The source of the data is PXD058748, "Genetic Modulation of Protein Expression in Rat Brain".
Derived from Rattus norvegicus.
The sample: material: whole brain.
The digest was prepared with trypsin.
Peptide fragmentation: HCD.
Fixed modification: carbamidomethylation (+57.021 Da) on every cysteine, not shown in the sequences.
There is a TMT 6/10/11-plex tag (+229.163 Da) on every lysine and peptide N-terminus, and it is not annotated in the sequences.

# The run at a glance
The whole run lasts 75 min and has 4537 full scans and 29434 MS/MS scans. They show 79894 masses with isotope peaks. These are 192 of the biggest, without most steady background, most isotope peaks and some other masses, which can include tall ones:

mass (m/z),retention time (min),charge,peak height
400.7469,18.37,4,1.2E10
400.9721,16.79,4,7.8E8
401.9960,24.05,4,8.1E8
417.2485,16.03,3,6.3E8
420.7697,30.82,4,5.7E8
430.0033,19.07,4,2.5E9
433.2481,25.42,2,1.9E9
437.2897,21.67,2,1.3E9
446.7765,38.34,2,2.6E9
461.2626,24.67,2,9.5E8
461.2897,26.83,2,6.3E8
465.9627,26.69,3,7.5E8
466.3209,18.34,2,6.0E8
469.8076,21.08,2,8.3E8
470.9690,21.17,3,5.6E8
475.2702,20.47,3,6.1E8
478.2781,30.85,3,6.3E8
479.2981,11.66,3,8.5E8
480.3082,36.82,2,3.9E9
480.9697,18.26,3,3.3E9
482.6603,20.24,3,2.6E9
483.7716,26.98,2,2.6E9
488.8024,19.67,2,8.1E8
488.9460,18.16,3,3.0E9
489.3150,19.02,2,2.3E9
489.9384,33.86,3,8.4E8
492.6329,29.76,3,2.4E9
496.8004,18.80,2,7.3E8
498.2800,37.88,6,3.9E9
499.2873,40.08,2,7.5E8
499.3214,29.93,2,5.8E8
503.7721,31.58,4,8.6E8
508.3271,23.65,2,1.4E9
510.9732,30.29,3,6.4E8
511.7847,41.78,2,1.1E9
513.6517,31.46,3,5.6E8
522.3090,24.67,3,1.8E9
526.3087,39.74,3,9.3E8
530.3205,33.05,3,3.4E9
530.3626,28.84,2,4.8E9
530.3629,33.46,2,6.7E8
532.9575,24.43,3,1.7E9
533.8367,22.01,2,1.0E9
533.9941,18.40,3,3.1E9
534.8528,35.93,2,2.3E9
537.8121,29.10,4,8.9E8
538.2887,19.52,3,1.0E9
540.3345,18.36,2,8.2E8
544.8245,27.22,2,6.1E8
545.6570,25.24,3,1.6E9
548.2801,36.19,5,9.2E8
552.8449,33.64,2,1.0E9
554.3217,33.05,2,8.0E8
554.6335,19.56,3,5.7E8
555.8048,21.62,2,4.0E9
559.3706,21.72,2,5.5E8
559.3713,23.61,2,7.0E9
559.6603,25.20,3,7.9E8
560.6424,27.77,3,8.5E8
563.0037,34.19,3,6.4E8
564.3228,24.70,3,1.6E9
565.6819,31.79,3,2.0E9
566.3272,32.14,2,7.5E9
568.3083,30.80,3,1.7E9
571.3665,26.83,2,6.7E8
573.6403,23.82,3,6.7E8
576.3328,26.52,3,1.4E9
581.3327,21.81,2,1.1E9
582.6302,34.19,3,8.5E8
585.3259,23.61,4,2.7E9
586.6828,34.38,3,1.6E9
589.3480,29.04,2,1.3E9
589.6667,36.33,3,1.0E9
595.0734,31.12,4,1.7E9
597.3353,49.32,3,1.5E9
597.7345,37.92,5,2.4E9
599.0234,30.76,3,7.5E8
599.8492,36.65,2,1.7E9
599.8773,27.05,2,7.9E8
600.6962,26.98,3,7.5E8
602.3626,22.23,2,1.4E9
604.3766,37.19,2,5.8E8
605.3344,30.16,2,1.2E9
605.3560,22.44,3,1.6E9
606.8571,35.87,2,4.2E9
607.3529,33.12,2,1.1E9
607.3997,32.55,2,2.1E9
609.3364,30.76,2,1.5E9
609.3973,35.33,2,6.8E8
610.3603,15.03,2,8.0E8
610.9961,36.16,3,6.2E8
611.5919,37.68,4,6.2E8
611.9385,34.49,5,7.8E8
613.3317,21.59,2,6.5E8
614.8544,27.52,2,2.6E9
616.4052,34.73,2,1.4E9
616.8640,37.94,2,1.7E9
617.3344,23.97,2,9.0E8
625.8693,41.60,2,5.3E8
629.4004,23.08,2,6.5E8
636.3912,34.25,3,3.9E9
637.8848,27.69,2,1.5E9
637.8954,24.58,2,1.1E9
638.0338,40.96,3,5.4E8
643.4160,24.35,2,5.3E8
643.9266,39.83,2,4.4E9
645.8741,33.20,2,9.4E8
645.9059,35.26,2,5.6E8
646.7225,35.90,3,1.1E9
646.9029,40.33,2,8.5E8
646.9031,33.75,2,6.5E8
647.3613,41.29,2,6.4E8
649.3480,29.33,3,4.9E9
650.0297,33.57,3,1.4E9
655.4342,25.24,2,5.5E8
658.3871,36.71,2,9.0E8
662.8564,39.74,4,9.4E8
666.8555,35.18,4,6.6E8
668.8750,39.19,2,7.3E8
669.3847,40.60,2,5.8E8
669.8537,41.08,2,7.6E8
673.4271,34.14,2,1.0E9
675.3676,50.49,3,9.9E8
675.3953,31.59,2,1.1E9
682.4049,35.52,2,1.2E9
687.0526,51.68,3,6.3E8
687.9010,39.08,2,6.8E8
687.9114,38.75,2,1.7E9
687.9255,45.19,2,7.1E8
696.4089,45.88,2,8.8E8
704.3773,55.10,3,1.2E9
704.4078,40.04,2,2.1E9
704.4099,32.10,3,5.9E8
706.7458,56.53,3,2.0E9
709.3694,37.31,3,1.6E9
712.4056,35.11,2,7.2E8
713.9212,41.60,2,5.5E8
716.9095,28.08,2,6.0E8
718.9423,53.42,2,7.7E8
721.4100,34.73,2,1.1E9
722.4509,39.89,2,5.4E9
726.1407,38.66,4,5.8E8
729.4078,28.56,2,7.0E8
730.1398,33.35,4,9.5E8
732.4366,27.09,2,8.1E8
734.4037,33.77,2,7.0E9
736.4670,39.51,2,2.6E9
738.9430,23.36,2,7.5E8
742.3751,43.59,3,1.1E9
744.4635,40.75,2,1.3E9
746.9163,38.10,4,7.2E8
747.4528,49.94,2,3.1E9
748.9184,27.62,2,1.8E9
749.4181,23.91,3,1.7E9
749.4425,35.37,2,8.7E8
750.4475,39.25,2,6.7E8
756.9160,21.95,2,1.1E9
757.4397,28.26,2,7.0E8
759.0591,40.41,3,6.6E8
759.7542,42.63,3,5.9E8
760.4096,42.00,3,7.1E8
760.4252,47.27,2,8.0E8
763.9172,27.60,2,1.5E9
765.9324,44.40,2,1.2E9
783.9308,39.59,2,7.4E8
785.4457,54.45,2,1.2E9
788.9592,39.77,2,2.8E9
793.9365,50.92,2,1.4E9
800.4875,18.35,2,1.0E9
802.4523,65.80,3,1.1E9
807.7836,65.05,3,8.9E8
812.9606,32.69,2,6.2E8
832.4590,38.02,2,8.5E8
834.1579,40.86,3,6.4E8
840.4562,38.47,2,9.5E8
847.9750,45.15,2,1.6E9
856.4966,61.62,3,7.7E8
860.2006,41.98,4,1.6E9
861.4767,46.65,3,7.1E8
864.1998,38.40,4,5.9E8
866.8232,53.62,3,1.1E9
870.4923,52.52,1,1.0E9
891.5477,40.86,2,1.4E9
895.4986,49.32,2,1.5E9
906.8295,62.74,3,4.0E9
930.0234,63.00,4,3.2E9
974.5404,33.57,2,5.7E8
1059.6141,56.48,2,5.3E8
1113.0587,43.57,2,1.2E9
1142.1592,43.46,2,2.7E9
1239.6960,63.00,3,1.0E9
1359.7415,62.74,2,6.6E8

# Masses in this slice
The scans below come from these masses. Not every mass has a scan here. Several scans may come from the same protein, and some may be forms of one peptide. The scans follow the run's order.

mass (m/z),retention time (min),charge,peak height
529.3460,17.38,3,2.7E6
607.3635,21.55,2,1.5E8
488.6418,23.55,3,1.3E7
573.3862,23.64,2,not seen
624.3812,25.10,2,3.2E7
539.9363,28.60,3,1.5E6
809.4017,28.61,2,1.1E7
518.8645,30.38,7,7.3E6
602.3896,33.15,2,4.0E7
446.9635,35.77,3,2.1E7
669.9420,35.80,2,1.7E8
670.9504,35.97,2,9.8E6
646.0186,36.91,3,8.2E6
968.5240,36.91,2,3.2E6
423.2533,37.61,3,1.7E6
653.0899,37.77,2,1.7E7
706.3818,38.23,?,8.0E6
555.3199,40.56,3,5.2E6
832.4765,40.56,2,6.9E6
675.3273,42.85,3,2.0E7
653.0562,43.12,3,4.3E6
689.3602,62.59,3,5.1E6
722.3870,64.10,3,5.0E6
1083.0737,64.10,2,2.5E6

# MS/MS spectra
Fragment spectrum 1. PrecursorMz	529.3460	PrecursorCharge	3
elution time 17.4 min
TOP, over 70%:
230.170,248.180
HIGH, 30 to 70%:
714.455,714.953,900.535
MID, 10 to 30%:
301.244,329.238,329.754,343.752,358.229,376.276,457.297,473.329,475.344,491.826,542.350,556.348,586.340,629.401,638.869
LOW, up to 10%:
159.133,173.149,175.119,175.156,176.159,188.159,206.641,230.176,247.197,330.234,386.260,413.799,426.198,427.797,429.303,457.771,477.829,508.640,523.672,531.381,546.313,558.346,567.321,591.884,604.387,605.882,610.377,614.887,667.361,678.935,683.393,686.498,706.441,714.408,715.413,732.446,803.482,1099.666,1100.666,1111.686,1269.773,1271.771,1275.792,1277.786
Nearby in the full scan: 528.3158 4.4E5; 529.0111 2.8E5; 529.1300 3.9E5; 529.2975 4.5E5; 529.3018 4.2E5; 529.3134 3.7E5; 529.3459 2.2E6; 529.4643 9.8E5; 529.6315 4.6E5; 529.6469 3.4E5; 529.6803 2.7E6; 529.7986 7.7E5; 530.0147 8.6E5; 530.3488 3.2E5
Proposed sequence: VKPAQEVK [99%]
What each peak is:
* 376.276 = y(1)
* 475.344 = y(2)
* 604.387 = y(3)
* 732.446 = y(4)
* 803.482 = y(5)
* 900.535 = y(6)
* 629.401 = y(7) 2+
* 329.238 = b(1)
* 686.498 = b(2)
* 343.752 = b(2) 2+
* 427.797 = b(4) 2+
* 491.826 = b(5) 2+
* 1111.686 = b(6)
* 556.348 = b(6) 2+
* 605.882 = b(7) 2+
* 715.413 = y(4)-NH3
* 301.244 = a(1)
* 523.672 = parent-NH3 3+
* 426.198 = PAQE internal
* 230.170 = cleaved tag

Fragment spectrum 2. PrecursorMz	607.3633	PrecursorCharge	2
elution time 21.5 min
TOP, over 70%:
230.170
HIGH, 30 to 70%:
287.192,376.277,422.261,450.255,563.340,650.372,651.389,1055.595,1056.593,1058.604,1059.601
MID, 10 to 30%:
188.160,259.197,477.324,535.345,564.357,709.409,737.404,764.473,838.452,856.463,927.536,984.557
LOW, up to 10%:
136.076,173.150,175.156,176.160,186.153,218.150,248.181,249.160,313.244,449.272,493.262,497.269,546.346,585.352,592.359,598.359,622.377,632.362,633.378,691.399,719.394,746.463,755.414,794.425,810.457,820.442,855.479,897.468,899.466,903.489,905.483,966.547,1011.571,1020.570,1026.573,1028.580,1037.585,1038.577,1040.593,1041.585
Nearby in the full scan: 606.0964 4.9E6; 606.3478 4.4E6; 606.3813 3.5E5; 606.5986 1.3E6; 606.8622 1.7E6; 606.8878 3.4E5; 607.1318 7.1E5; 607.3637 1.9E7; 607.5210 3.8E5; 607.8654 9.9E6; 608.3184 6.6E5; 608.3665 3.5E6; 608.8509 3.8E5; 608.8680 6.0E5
Proposed sequence: GYLSSTK [99%]
What each peak is:
* 376.277 = y(1)
* 477.324 = y(2)
* 564.357 = y(3)
* 651.389 = y(4)
* 764.473 = y(5)
* 927.536 = y(6)
* 287.192 = b(1)
* 450.255 = b(2)
* 563.340 = b(3)
* 650.372 = b(4)
* 737.404 = b(5)
* 838.452 = b(6)
* 546.346 = y(3)-H2O
* 633.378 = y(4)-H2O
* 746.463 = y(5)-H2O
* 632.362 = b(4)-H2O
* 719.394 = b(5)-H2O
* 820.442 = b(6)-H2O
* 259.197 = a(1)
* 422.261 = a(2)
* 535.345 = a(3)
* 622.377 = a(4)
* 709.409 = a(5)
* 810.457 = a(6)
* 598.359 = parent-H2O 2+
* 136.076 = imm. Y
* 230.170 = cleaved tag

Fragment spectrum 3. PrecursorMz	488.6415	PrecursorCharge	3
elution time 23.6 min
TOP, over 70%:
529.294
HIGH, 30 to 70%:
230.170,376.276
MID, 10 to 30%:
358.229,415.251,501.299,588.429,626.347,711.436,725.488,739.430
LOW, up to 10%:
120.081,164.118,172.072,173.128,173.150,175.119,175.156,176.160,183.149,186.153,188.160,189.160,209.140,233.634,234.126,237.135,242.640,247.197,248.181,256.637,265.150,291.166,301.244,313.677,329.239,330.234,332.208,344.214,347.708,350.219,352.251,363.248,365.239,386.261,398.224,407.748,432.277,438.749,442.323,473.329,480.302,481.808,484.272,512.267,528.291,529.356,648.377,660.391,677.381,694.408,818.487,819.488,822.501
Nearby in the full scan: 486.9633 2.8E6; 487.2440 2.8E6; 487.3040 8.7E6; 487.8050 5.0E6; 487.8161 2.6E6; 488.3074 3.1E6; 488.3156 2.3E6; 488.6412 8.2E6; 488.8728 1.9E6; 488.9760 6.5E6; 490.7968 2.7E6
Proposed sequence: QGNPIHVLK [99%]
What each peak is:
* 376.276 = y(1)
* 588.429 = y(3)
* 725.488 = y(4)
* 363.248 = y(4) 2+
* 358.229 = b(1)
* 415.251 = b(2)
* 529.294 = b(3)
* 626.347 = b(4)
* 739.430 = b(5)
* 438.749 = b(6) 2+
* 398.224 = b(2)-NH3
* 512.267 = b(3)-NH3
* 330.234 = a(1)
* 501.299 = a(3)
* 711.436 = a(5)
* 172.072 = GN internal
* 209.140 = HV-CO internal
* 237.135 = HV internal
* 350.219 = IHV internal
* 230.170 = cleaved tag

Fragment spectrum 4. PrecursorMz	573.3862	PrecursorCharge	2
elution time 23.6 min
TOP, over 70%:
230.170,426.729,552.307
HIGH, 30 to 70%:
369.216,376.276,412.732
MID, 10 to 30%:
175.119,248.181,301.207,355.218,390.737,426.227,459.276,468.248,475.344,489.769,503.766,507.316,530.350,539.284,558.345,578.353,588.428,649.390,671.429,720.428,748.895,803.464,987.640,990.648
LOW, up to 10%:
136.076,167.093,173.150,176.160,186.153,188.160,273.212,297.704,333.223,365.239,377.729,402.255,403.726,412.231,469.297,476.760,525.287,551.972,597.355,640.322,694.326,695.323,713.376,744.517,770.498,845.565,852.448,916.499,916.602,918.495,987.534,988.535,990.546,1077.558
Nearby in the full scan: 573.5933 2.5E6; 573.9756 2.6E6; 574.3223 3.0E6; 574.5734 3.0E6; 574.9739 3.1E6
Proposed sequence: ATGVIVK [99%]
What each peak is:
* 376.276 = y(1)
* 475.344 = y(2)
* 588.428 = y(3)
* 744.517 = y(5)
* 845.565 = y(6)
* 301.207 = b(1)
* 402.255 = b(2)
* 459.276 = b(3)
* 558.345 = b(4)
* 671.429 = b(5)
* 770.498 = b(6)
* 273.212 = a(1)
* 530.350 = a(4)
* 230.170 = cleaved tag

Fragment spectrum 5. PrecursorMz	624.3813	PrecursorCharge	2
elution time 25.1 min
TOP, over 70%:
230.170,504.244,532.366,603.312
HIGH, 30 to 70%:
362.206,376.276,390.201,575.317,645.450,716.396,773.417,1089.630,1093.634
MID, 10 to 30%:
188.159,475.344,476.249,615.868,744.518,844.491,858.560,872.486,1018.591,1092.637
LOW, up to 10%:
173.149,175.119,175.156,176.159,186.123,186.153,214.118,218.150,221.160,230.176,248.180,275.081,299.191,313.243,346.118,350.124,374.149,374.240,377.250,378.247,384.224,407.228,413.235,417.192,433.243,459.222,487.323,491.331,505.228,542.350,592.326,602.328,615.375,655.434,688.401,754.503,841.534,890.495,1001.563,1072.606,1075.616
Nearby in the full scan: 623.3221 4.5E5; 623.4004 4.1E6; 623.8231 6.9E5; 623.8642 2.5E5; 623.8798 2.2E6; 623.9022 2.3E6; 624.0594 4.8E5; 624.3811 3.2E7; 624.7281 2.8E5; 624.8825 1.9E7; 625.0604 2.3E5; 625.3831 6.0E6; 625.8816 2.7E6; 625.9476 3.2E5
Proposed sequence: CNVIGVK [99%]
What each peak is:
* 376.276 = y(1)
* 475.344 = y(2)
* 532.366 = y(3)
* 645.450 = y(4)
* 744.518 = y(5)
* 858.560 = y(6)
* 390.201 = b(1)
* 504.244 = b(2)
* 603.312 = b(3)
* 716.396 = b(4)
* 773.417 = b(5)
* 872.486 = b(6)
* 841.534 = y(6)-NH3
* 362.206 = a(1)
* 476.249 = a(2)
* 575.317 = a(3)
* 688.401 = a(4)
* 844.491 = a(6)
* 615.375 = parent-H2O 2+
* 615.868 = parent-NH3 2+
* 186.123 = NV-CO internal
* 214.118 = NV internal
* 384.224 = NVIG internal
* 230.170 = cleaved tag

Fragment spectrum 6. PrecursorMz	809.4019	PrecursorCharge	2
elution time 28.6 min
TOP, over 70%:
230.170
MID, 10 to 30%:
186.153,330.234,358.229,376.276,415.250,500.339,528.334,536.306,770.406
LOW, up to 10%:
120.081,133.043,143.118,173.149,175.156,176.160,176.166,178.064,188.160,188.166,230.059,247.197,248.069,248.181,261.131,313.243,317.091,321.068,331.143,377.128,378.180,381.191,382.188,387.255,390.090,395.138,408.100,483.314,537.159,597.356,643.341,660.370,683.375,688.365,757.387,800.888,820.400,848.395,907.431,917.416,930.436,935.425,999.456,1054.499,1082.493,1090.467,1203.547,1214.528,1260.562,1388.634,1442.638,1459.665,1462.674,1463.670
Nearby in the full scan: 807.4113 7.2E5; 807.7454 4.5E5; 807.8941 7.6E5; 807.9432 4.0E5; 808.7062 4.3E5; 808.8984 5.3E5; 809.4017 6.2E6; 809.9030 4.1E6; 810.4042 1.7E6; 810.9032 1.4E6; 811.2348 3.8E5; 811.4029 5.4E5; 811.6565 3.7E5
Proposed sequence: QGLCCSFCK [99%]
What each peak is:
* 376.276 = y(1)
* 536.306 = y(2)
* 683.375 = y(3)
* 770.406 = y(4)
* 930.436 = y(5)
* 1090.467 = y(6)
* 1203.547 = y(7)
* 1260.562 = y(8)
* 358.229 = b(1)
* 415.250 = b(2)
* 528.334 = b(3)
* 688.365 = b(4)
* 848.395 = b(5)
* 935.425 = b(6)
* 1082.493 = b(7)
* 917.416 = b(6)-H2O
* 330.234 = a(1)
* 387.255 = a(2)
* 500.339 = a(3)
* 660.370 = a(4)
* 820.400 = a(5)
* 907.431 = a(6)
* 1054.499 = a(7)
* 800.888 = parent-NH3 2+
* 230.059 = CS-H2O internal
* 248.069 = CS internal
* 321.068 = CC internal
* 331.143 = GLC internal
* 377.128 = CSF-H2O internal
* 390.090 = CCS-H2O internal
* 395.138 = CSF internal
* 408.100 = CCS internal
* 120.081 = imm. F
* 133.043 = imm. C(cam)
* 230.170 = cleaved tag

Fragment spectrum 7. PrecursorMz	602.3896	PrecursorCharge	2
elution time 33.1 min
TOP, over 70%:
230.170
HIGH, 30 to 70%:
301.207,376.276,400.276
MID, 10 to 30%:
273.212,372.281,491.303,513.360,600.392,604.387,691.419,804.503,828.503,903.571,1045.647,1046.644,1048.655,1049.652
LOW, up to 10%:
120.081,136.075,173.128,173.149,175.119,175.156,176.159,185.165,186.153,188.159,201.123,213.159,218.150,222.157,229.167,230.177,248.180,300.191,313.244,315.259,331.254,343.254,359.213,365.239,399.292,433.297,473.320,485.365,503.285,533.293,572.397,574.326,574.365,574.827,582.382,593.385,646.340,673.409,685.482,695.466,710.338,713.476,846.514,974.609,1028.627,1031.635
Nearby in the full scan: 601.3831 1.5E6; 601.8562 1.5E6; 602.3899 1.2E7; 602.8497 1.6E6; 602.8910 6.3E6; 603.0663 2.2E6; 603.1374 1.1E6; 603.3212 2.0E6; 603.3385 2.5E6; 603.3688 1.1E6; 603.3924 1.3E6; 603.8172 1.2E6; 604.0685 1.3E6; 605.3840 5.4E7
Proposed sequence: AVLSLDK [99%]
What each peak is:
* 376.276 = y(1)
* 491.303 = y(2)
* 604.387 = y(3)
* 691.419 = y(4)
* 804.503 = y(5)
* 903.571 = y(6)
* 301.207 = b(1)
* 400.276 = b(2)
* 513.360 = b(3)
* 600.392 = b(4)
* 713.476 = b(5)
* 828.503 = b(6)
* 673.409 = y(4)-H2O
* 582.382 = b(4)-H2O
* 695.466 = b(5)-H2O
* 273.212 = a(1)
* 372.281 = a(2)
* 485.365 = a(3)
* 572.397 = a(4)
* 685.482 = a(5)
* 593.385 = parent-H2O 2+
* 173.128 = LS-CO internal
* 185.165 = VL-CO internal
* 201.123 = LS internal
* 213.159 = VL internal
* 300.191 = VLS internal
* 230.170 = cleaved tag

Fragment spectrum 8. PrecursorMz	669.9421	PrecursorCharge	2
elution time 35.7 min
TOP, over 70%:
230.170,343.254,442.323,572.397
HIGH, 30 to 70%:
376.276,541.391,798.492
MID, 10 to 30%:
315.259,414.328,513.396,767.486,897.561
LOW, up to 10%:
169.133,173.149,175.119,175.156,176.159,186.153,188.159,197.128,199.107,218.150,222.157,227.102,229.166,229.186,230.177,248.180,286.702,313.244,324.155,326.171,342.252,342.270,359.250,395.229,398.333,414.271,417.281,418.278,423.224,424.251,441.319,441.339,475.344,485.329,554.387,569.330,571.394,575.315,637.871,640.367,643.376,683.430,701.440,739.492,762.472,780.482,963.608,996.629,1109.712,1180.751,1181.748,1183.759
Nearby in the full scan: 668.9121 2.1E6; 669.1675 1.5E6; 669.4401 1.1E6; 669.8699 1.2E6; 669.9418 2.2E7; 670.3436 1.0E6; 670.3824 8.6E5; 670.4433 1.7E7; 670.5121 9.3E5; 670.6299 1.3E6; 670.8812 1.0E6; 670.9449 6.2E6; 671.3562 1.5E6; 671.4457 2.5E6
Proposed sequence: LVVPEPVK [99%]
What each peak is:
* 376.276 = y(1)
* 475.344 = y(2)
* 572.397 = y(3)
* 701.440 = y(4)
* 798.492 = y(5)
* 897.561 = y(6)
* 996.629 = y(7)
* 343.254 = b(1)
* 442.323 = b(2)
* 541.391 = b(3)
* 767.486 = b(5)
* 963.608 = b(7)
* 359.250 = y(1)-NH3
* 554.387 = y(3)-H2O
* 683.430 = y(4)-H2O
* 780.482 = y(5)-H2O
* 315.259 = a(1)
* 414.328 = a(2)
* 513.396 = a(3)
* 739.492 = a(5)
* 169.133 = VP-CO internal
* 197.128 = VP internal
* 199.107 = PE-CO internal
* 227.102 = PE internal
* 324.155 = PEP internal
* 326.171 = VPE internal
* 423.224 = VPEP internal
* 230.170 = cleaved tag

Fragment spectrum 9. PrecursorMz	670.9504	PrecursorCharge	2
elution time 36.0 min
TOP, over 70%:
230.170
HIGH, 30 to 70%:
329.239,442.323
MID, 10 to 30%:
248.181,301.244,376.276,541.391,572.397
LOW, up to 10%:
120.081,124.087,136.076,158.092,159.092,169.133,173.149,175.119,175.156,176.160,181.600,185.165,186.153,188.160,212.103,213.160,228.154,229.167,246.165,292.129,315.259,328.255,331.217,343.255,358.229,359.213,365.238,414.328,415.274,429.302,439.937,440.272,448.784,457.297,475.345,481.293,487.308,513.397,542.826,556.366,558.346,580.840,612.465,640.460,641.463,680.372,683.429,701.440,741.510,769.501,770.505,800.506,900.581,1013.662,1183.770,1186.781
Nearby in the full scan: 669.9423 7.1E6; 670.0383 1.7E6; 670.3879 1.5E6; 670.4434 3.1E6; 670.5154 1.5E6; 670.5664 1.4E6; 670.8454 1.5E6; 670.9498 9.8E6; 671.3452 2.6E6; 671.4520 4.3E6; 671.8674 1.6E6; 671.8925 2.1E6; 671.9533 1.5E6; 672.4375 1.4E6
Proposed sequence: VLVVEPVK [99%]
What each peak is:
* 376.276 = y(1)
* 475.345 = y(2)
* 572.397 = y(3)
* 701.440 = y(4)
* 800.506 = y(5)
* 329.239 = b(1)
* 442.323 = b(2)
* 541.391 = b(3)
* 640.460 = b(4)
* 769.501 = b(5)
* 683.429 = y(4)-H2O
* 301.244 = a(1)
* 414.328 = a(2)
* 513.397 = a(3)
* 612.465 = a(4)
* 741.510 = a(5)
* 185.165 = LV-CO internal
* 213.160 = LV internal
* 230.170 = cleaved tag

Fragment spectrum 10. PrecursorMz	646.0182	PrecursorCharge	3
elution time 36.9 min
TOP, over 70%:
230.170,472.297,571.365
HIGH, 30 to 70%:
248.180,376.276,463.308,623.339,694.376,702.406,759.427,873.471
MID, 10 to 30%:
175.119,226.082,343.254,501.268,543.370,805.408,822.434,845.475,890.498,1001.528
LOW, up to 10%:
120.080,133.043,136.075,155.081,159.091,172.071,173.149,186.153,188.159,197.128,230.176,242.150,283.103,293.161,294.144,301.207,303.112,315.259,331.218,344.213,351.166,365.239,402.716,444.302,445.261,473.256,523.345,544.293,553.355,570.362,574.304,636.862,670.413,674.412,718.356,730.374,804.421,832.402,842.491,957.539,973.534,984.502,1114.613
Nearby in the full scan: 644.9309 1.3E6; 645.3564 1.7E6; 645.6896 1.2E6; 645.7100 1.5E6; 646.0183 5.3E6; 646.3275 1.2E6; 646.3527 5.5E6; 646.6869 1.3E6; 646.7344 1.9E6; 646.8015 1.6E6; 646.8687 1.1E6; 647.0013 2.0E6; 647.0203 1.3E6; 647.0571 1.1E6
Proposed sequence: LEVMGNQLQACSK [99%]
What each peak is:
* 376.276 = y(1)
* 463.308 = y(2)
* 623.339 = y(3)
* 694.376 = y(4)
* 822.434 = y(5)
* 343.254 = b(1)
* 472.297 = b(2)
* 571.365 = b(3)
* 702.406 = b(4)
* 759.427 = b(5)
* 873.471 = b(6)
* 1001.528 = b(7)
* 1114.613 = b(8)
* 804.421 = y(5)-H2O
* 805.408 = y(5)-NH3
* 402.716 = y(5)-H2O 2+
* 553.355 = b(3)-H2O
* 984.502 = b(7)-NH3
* 315.259 = a(1)
* 444.302 = a(2)
* 543.370 = a(3)
* 674.412 = a(4)
* 845.475 = a(6)
* 973.534 = a(7)
* 172.071 = GN internal
* 242.150 = QL internal
* 303.112 = MGN internal
* 133.043 = imm. C(cam)
* 230.170 = cleaved tag

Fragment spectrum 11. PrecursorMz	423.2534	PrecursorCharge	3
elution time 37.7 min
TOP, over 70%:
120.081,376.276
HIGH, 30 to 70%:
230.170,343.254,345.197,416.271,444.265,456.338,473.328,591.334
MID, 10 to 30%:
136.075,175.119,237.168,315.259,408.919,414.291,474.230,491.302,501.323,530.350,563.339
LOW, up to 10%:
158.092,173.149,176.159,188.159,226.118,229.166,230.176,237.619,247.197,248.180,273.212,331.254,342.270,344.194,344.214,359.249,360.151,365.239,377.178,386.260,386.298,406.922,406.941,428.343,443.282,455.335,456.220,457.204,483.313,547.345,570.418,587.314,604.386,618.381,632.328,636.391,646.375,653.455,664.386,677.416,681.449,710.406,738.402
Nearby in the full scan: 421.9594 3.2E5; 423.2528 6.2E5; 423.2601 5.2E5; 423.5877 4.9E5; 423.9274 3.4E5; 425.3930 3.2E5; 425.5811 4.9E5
Proposed sequence: DVFFGPK [98%]
What each peak is:
* 376.276 = y(1)
* 473.328 = y(2)
* 237.168 = y(2) 2+
* 530.350 = y(3)
* 677.416 = y(4)
* 345.197 = b(1)
* 444.265 = b(2)
* 591.334 = b(3)
* 738.402 = b(4)
* 359.249 = y(1)-NH3
* 416.271 = a(2)
* 563.339 = a(3)
* 710.406 = a(4)
* 120.081 = imm. F
* 230.170 = cleaved tag

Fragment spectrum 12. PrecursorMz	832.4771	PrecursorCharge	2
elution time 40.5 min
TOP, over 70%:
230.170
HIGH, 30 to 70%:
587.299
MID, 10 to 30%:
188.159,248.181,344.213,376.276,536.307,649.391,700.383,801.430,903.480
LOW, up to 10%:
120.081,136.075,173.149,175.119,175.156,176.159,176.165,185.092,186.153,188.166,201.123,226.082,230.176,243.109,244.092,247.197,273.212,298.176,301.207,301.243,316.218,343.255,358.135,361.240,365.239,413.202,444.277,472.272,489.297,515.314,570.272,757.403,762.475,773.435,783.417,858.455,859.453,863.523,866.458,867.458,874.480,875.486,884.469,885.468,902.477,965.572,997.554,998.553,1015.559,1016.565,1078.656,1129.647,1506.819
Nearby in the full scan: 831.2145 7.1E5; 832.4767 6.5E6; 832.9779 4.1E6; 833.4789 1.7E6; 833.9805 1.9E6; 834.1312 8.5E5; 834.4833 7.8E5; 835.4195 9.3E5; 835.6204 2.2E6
Proposed sequence: NQDLTTILCK [99%]
What each peak is:
* 376.276 = y(1)
* 536.307 = y(2)
* 649.391 = y(3)
* 762.475 = y(4)
* 863.523 = y(5)
* 344.213 = b(1)
* 472.272 = b(2)
* 587.299 = b(3)
* 700.383 = b(4)
* 801.430 = b(5)
* 902.477 = b(6)
* 1015.559 = b(7)
* 570.272 = b(3)-NH3
* 783.417 = b(5)-H2O
* 884.469 = b(6)-H2O
* 997.554 = b(7)-H2O
* 316.218 = a(1)
* 444.277 = a(2)
* 773.435 = a(5)
* 874.480 = a(6)
* 244.092 = QD internal
* 230.170 = cleaved tag

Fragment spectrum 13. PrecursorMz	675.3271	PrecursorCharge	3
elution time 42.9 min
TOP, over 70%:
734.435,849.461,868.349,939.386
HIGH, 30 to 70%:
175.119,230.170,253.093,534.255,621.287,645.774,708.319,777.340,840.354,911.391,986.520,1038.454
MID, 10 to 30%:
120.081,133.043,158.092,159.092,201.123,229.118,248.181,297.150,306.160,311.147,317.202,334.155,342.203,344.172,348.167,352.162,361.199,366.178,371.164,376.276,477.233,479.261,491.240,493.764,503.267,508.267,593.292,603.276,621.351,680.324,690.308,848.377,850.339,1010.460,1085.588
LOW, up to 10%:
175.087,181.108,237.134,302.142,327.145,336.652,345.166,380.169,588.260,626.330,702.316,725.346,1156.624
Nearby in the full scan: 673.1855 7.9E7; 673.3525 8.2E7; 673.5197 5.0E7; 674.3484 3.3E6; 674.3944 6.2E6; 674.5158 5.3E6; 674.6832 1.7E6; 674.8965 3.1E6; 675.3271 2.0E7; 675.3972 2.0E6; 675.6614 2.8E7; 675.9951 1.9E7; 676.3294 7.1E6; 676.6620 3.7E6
Proposed sequence: SCGSSCAVHDLIFWR [99%]
What each peak is:
* 175.119 = y(1)
* 361.199 = y(2)
* 508.267 = y(3)
* 621.351 = y(4)
* 734.435 = y(5)
* 849.461 = y(6)
* 986.520 = y(7)
* 493.764 = y(7) 2+
* 1085.588 = y(8)
* 1156.624 = y(9)
* 317.202 = b(1)
* 477.233 = b(2)
* 534.255 = b(3)
* 621.287 = b(4)
* 708.319 = b(5)
* 868.349 = b(6)
* 939.386 = b(7)
* 1038.454 = b(8)
* 588.260 = b(9) 2+
* 645.774 = b(10) 2+
* 702.316 = b(11) 2+
* 158.092 = y(1)-NH3
* 344.172 = y(2)-NH3
* 491.240 = y(3)-NH3
* 603.276 = b(4)-H2O
* 690.308 = b(5)-H2O
* 850.339 = b(6)-H2O
* 593.292 = a(4)
* 680.324 = a(5)
* 840.354 = a(6)
* 911.391 = a(7)
* 1010.460 = a(8)
* 201.123 = DL-CO internal
* 229.118 = DL internal
* 237.134 = VH internal
* 253.093 = HD internal
* 306.160 = FW-CO internal
* 334.155 = FW internal
* 342.203 = DLI internal
* 352.162 = VHD internal
* 366.178 = HDL internal
* 479.261 = HDLI internal
* 120.081 = imm. F
* 133.043 = imm. C(cam)
* 159.092 = imm. W
* 230.170 = cleaved tag

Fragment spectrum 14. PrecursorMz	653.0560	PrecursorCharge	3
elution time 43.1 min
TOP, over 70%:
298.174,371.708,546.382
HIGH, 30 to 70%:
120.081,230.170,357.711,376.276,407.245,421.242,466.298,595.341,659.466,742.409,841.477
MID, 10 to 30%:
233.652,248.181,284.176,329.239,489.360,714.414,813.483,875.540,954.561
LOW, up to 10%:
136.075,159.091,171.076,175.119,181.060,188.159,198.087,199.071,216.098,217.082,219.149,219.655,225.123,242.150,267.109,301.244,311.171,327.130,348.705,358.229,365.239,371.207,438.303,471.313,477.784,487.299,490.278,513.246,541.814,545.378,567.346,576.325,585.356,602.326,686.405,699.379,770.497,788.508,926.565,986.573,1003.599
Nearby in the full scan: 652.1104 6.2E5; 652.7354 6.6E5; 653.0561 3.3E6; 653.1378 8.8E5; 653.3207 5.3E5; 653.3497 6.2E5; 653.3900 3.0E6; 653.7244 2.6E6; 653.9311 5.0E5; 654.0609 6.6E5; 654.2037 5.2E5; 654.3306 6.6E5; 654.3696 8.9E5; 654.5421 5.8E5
Proposed sequence: VHEFVLQSELGIK [99%]
What each peak is:
* 376.276 = y(1)
* 489.360 = y(2)
* 546.382 = y(3)
* 659.466 = y(4)
* 788.508 = y(5)
* 875.540 = y(6)
* 1003.599 = y(7)
* 329.239 = b(1)
* 466.298 = b(2)
* 233.652 = b(2) 2+
* 595.341 = b(3)
* 298.174 = b(3) 2+
* 742.409 = b(4)
* 371.708 = b(4) 2+
* 841.477 = b(5)
* 421.242 = b(5) 2+
* 954.561 = b(6)
* 477.784 = b(6) 2+
* 541.814 = b(7) 2+
* 770.497 = y(5)-H2O
* 986.573 = y(7)-NH3
* 576.325 = b(8)-H2O 2+
* 301.244 = a(1)
* 438.303 = a(2)
* 567.346 = a(3)
* 714.414 = a(4)
* 813.483 = a(5)
* 926.565 = a(6)
* 198.087 = QS-H2O internal
* 199.071 = SE-H2O internal
* 216.098 = QS internal
* 217.082 = SE internal
* 242.150 = LQ internal
* 267.109 = HE internal
* 513.246 = HEFV internal
* 120.081 = imm. F
* 230.170 = cleaved tag

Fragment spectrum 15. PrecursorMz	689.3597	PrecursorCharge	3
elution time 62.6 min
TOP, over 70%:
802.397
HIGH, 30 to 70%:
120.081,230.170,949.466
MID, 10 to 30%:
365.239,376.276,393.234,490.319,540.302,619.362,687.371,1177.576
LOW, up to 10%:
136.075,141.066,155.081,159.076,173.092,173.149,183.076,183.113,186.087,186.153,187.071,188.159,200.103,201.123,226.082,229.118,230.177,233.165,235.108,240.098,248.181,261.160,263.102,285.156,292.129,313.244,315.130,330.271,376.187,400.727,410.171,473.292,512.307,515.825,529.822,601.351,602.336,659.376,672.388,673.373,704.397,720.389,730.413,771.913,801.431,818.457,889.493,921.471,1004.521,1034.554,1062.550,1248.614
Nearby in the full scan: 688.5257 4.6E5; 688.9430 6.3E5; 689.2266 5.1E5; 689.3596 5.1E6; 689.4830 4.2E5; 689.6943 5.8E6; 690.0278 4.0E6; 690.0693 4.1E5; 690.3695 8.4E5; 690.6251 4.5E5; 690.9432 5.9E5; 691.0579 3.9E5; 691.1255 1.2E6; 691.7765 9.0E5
Proposed sequence: YFFDFLDAQAENK [99%]
What each peak is:
* 376.276 = y(1)
* 490.319 = y(2)
* 619.362 = y(3)
* 818.457 = y(5)
* 889.493 = y(6)
* 1004.521 = y(7)
* 393.234 = b(1)
* 540.302 = b(2)
* 687.371 = b(3)
* 802.397 = b(4)
* 949.466 = b(5)
* 1062.550 = b(6)
* 1177.576 = b(7)
* 1248.614 = b(8)
* 473.292 = y(2)-NH3
* 601.351 = y(3)-H2O
* 602.336 = y(3)-NH3
* 672.388 = y(4)-H2O
* 673.373 = y(4)-NH3
* 801.431 = y(5)-NH3
* 400.727 = y(5)-H2O 2+
* 365.239 = a(1)
* 512.307 = a(2)
* 659.376 = a(3)
* 921.471 = a(5)
* 1034.554 = a(6)
* 159.076 = DA-CO internal
* 187.071 = DA internal
* 200.103 = AQ internal
* 201.123 = LD-CO internal
* 229.118 = LD internal
* 233.165 = FL-CO internal
* 235.108 = FD-CO internal
* 261.160 = FL internal
* 263.102 = FD internal
* 315.130 = DAQ internal
* 376.187 = DFL internal
* 410.171 = FFD internal
* 120.081 = imm. F
* 136.075 = imm. Y
* 230.170 = cleaved tag

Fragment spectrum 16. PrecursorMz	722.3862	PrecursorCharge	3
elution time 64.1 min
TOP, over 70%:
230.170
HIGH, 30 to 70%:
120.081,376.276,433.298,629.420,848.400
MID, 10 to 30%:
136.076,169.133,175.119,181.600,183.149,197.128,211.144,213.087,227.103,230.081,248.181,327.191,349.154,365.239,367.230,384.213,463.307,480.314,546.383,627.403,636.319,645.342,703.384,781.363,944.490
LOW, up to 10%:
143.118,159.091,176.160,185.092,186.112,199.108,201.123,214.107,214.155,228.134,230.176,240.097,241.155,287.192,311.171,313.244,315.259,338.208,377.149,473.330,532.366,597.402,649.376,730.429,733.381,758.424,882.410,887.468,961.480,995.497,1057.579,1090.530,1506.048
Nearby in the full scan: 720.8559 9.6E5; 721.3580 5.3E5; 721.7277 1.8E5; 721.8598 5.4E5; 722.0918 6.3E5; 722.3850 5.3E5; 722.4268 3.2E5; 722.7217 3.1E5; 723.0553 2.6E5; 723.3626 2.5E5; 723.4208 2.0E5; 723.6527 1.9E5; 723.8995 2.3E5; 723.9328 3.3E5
Proposed sequence: EGATGLEGLLLTGWTFDR [99%]
What each peak is:
* 175.119 = y(1)
* 781.363 = y(6)
* 882.410 = y(7)
* 995.497 = y(8)
* 645.342 = b(5)
* 758.424 = b(6)
* 887.468 = b(7)
* 944.490 = b(8)
* 1057.579 = b(9)
* 730.429 = a(6)
* 120.081 = imm. F
* 159.091 = imm. W
* 230.170 = cleaved tag

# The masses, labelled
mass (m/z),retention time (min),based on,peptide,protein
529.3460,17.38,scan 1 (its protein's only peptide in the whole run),VKPAQEVK,Fchsd1 (rests on one peptide)
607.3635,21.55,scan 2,GYLSSTK,Rtn3
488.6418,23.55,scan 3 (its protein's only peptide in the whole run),QGNPIHVLK,Aamp (rests on one peptide)
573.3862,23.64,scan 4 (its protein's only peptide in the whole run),ATGVIVK,Mpdz (rests on one peptide)
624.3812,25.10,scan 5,CNVIGVK,Rhot1
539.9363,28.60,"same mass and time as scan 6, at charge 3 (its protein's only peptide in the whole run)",QGLCCSFCK,Dgkb (rests on one peptide)
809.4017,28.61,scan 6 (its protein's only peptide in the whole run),QGLCCSFCK,Dgkb (rests on one peptide)
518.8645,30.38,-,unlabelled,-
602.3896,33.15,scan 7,AVLSLDK,Trappc14
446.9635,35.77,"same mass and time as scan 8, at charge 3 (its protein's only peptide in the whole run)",LVVPEPVK,Necab2 (rests on one peptide)
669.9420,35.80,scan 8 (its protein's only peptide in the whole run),LVVPEPVK,Necab2 (rests on one peptide)
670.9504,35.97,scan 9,VLVVEPVK,Trappc14
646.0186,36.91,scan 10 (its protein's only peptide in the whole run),LEVMGNQLQACSK,Slmap (rests on one peptide)
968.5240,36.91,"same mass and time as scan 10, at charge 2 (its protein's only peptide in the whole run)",LEVMGNQLQACSK,Slmap (rests on one peptide)
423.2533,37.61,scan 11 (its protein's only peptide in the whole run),DVFFGPK,Scrg1 (rests on one peptide)
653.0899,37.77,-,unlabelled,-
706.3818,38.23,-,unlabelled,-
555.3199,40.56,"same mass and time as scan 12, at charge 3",NQDLTTILCK,Plxnc1
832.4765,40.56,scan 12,NQDLTTILCK,Plxnc1
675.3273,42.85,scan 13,SCGSSCAVHDLIFWR,a variant or close relative of Rtn3
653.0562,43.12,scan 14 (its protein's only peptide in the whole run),VHEFVLQSELGIK,Lars2 (rests on one peptide)
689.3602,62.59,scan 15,YFFDFLDAQAENK,Plxnc1
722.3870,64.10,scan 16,EGATGLEGLLLTGWTFDR,Plxnc1
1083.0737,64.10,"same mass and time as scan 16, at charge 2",EGATGLEGLLLTGWTFDR,Plxnc1

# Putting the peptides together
- Scans 2 and 13: 2 peptides of Reticulon-3 (Rtn3, Q6RJR6) or of its close relatives.
- Scans 7 and 9: 2 peptides of Trafficking protein particle complex subunit 14 (Trappc14, A0A0G2KAX2). These scans cover residues 559-565 and 573-580 of its 580 residues.
- Scans 12, 15 and 16: 3 peptides of Plexin C1 (Plxnc1, A0A8I5ZKT8). These scans cover residues 299-316, 1090-1099 and 1577-1589 of its 1759 residues.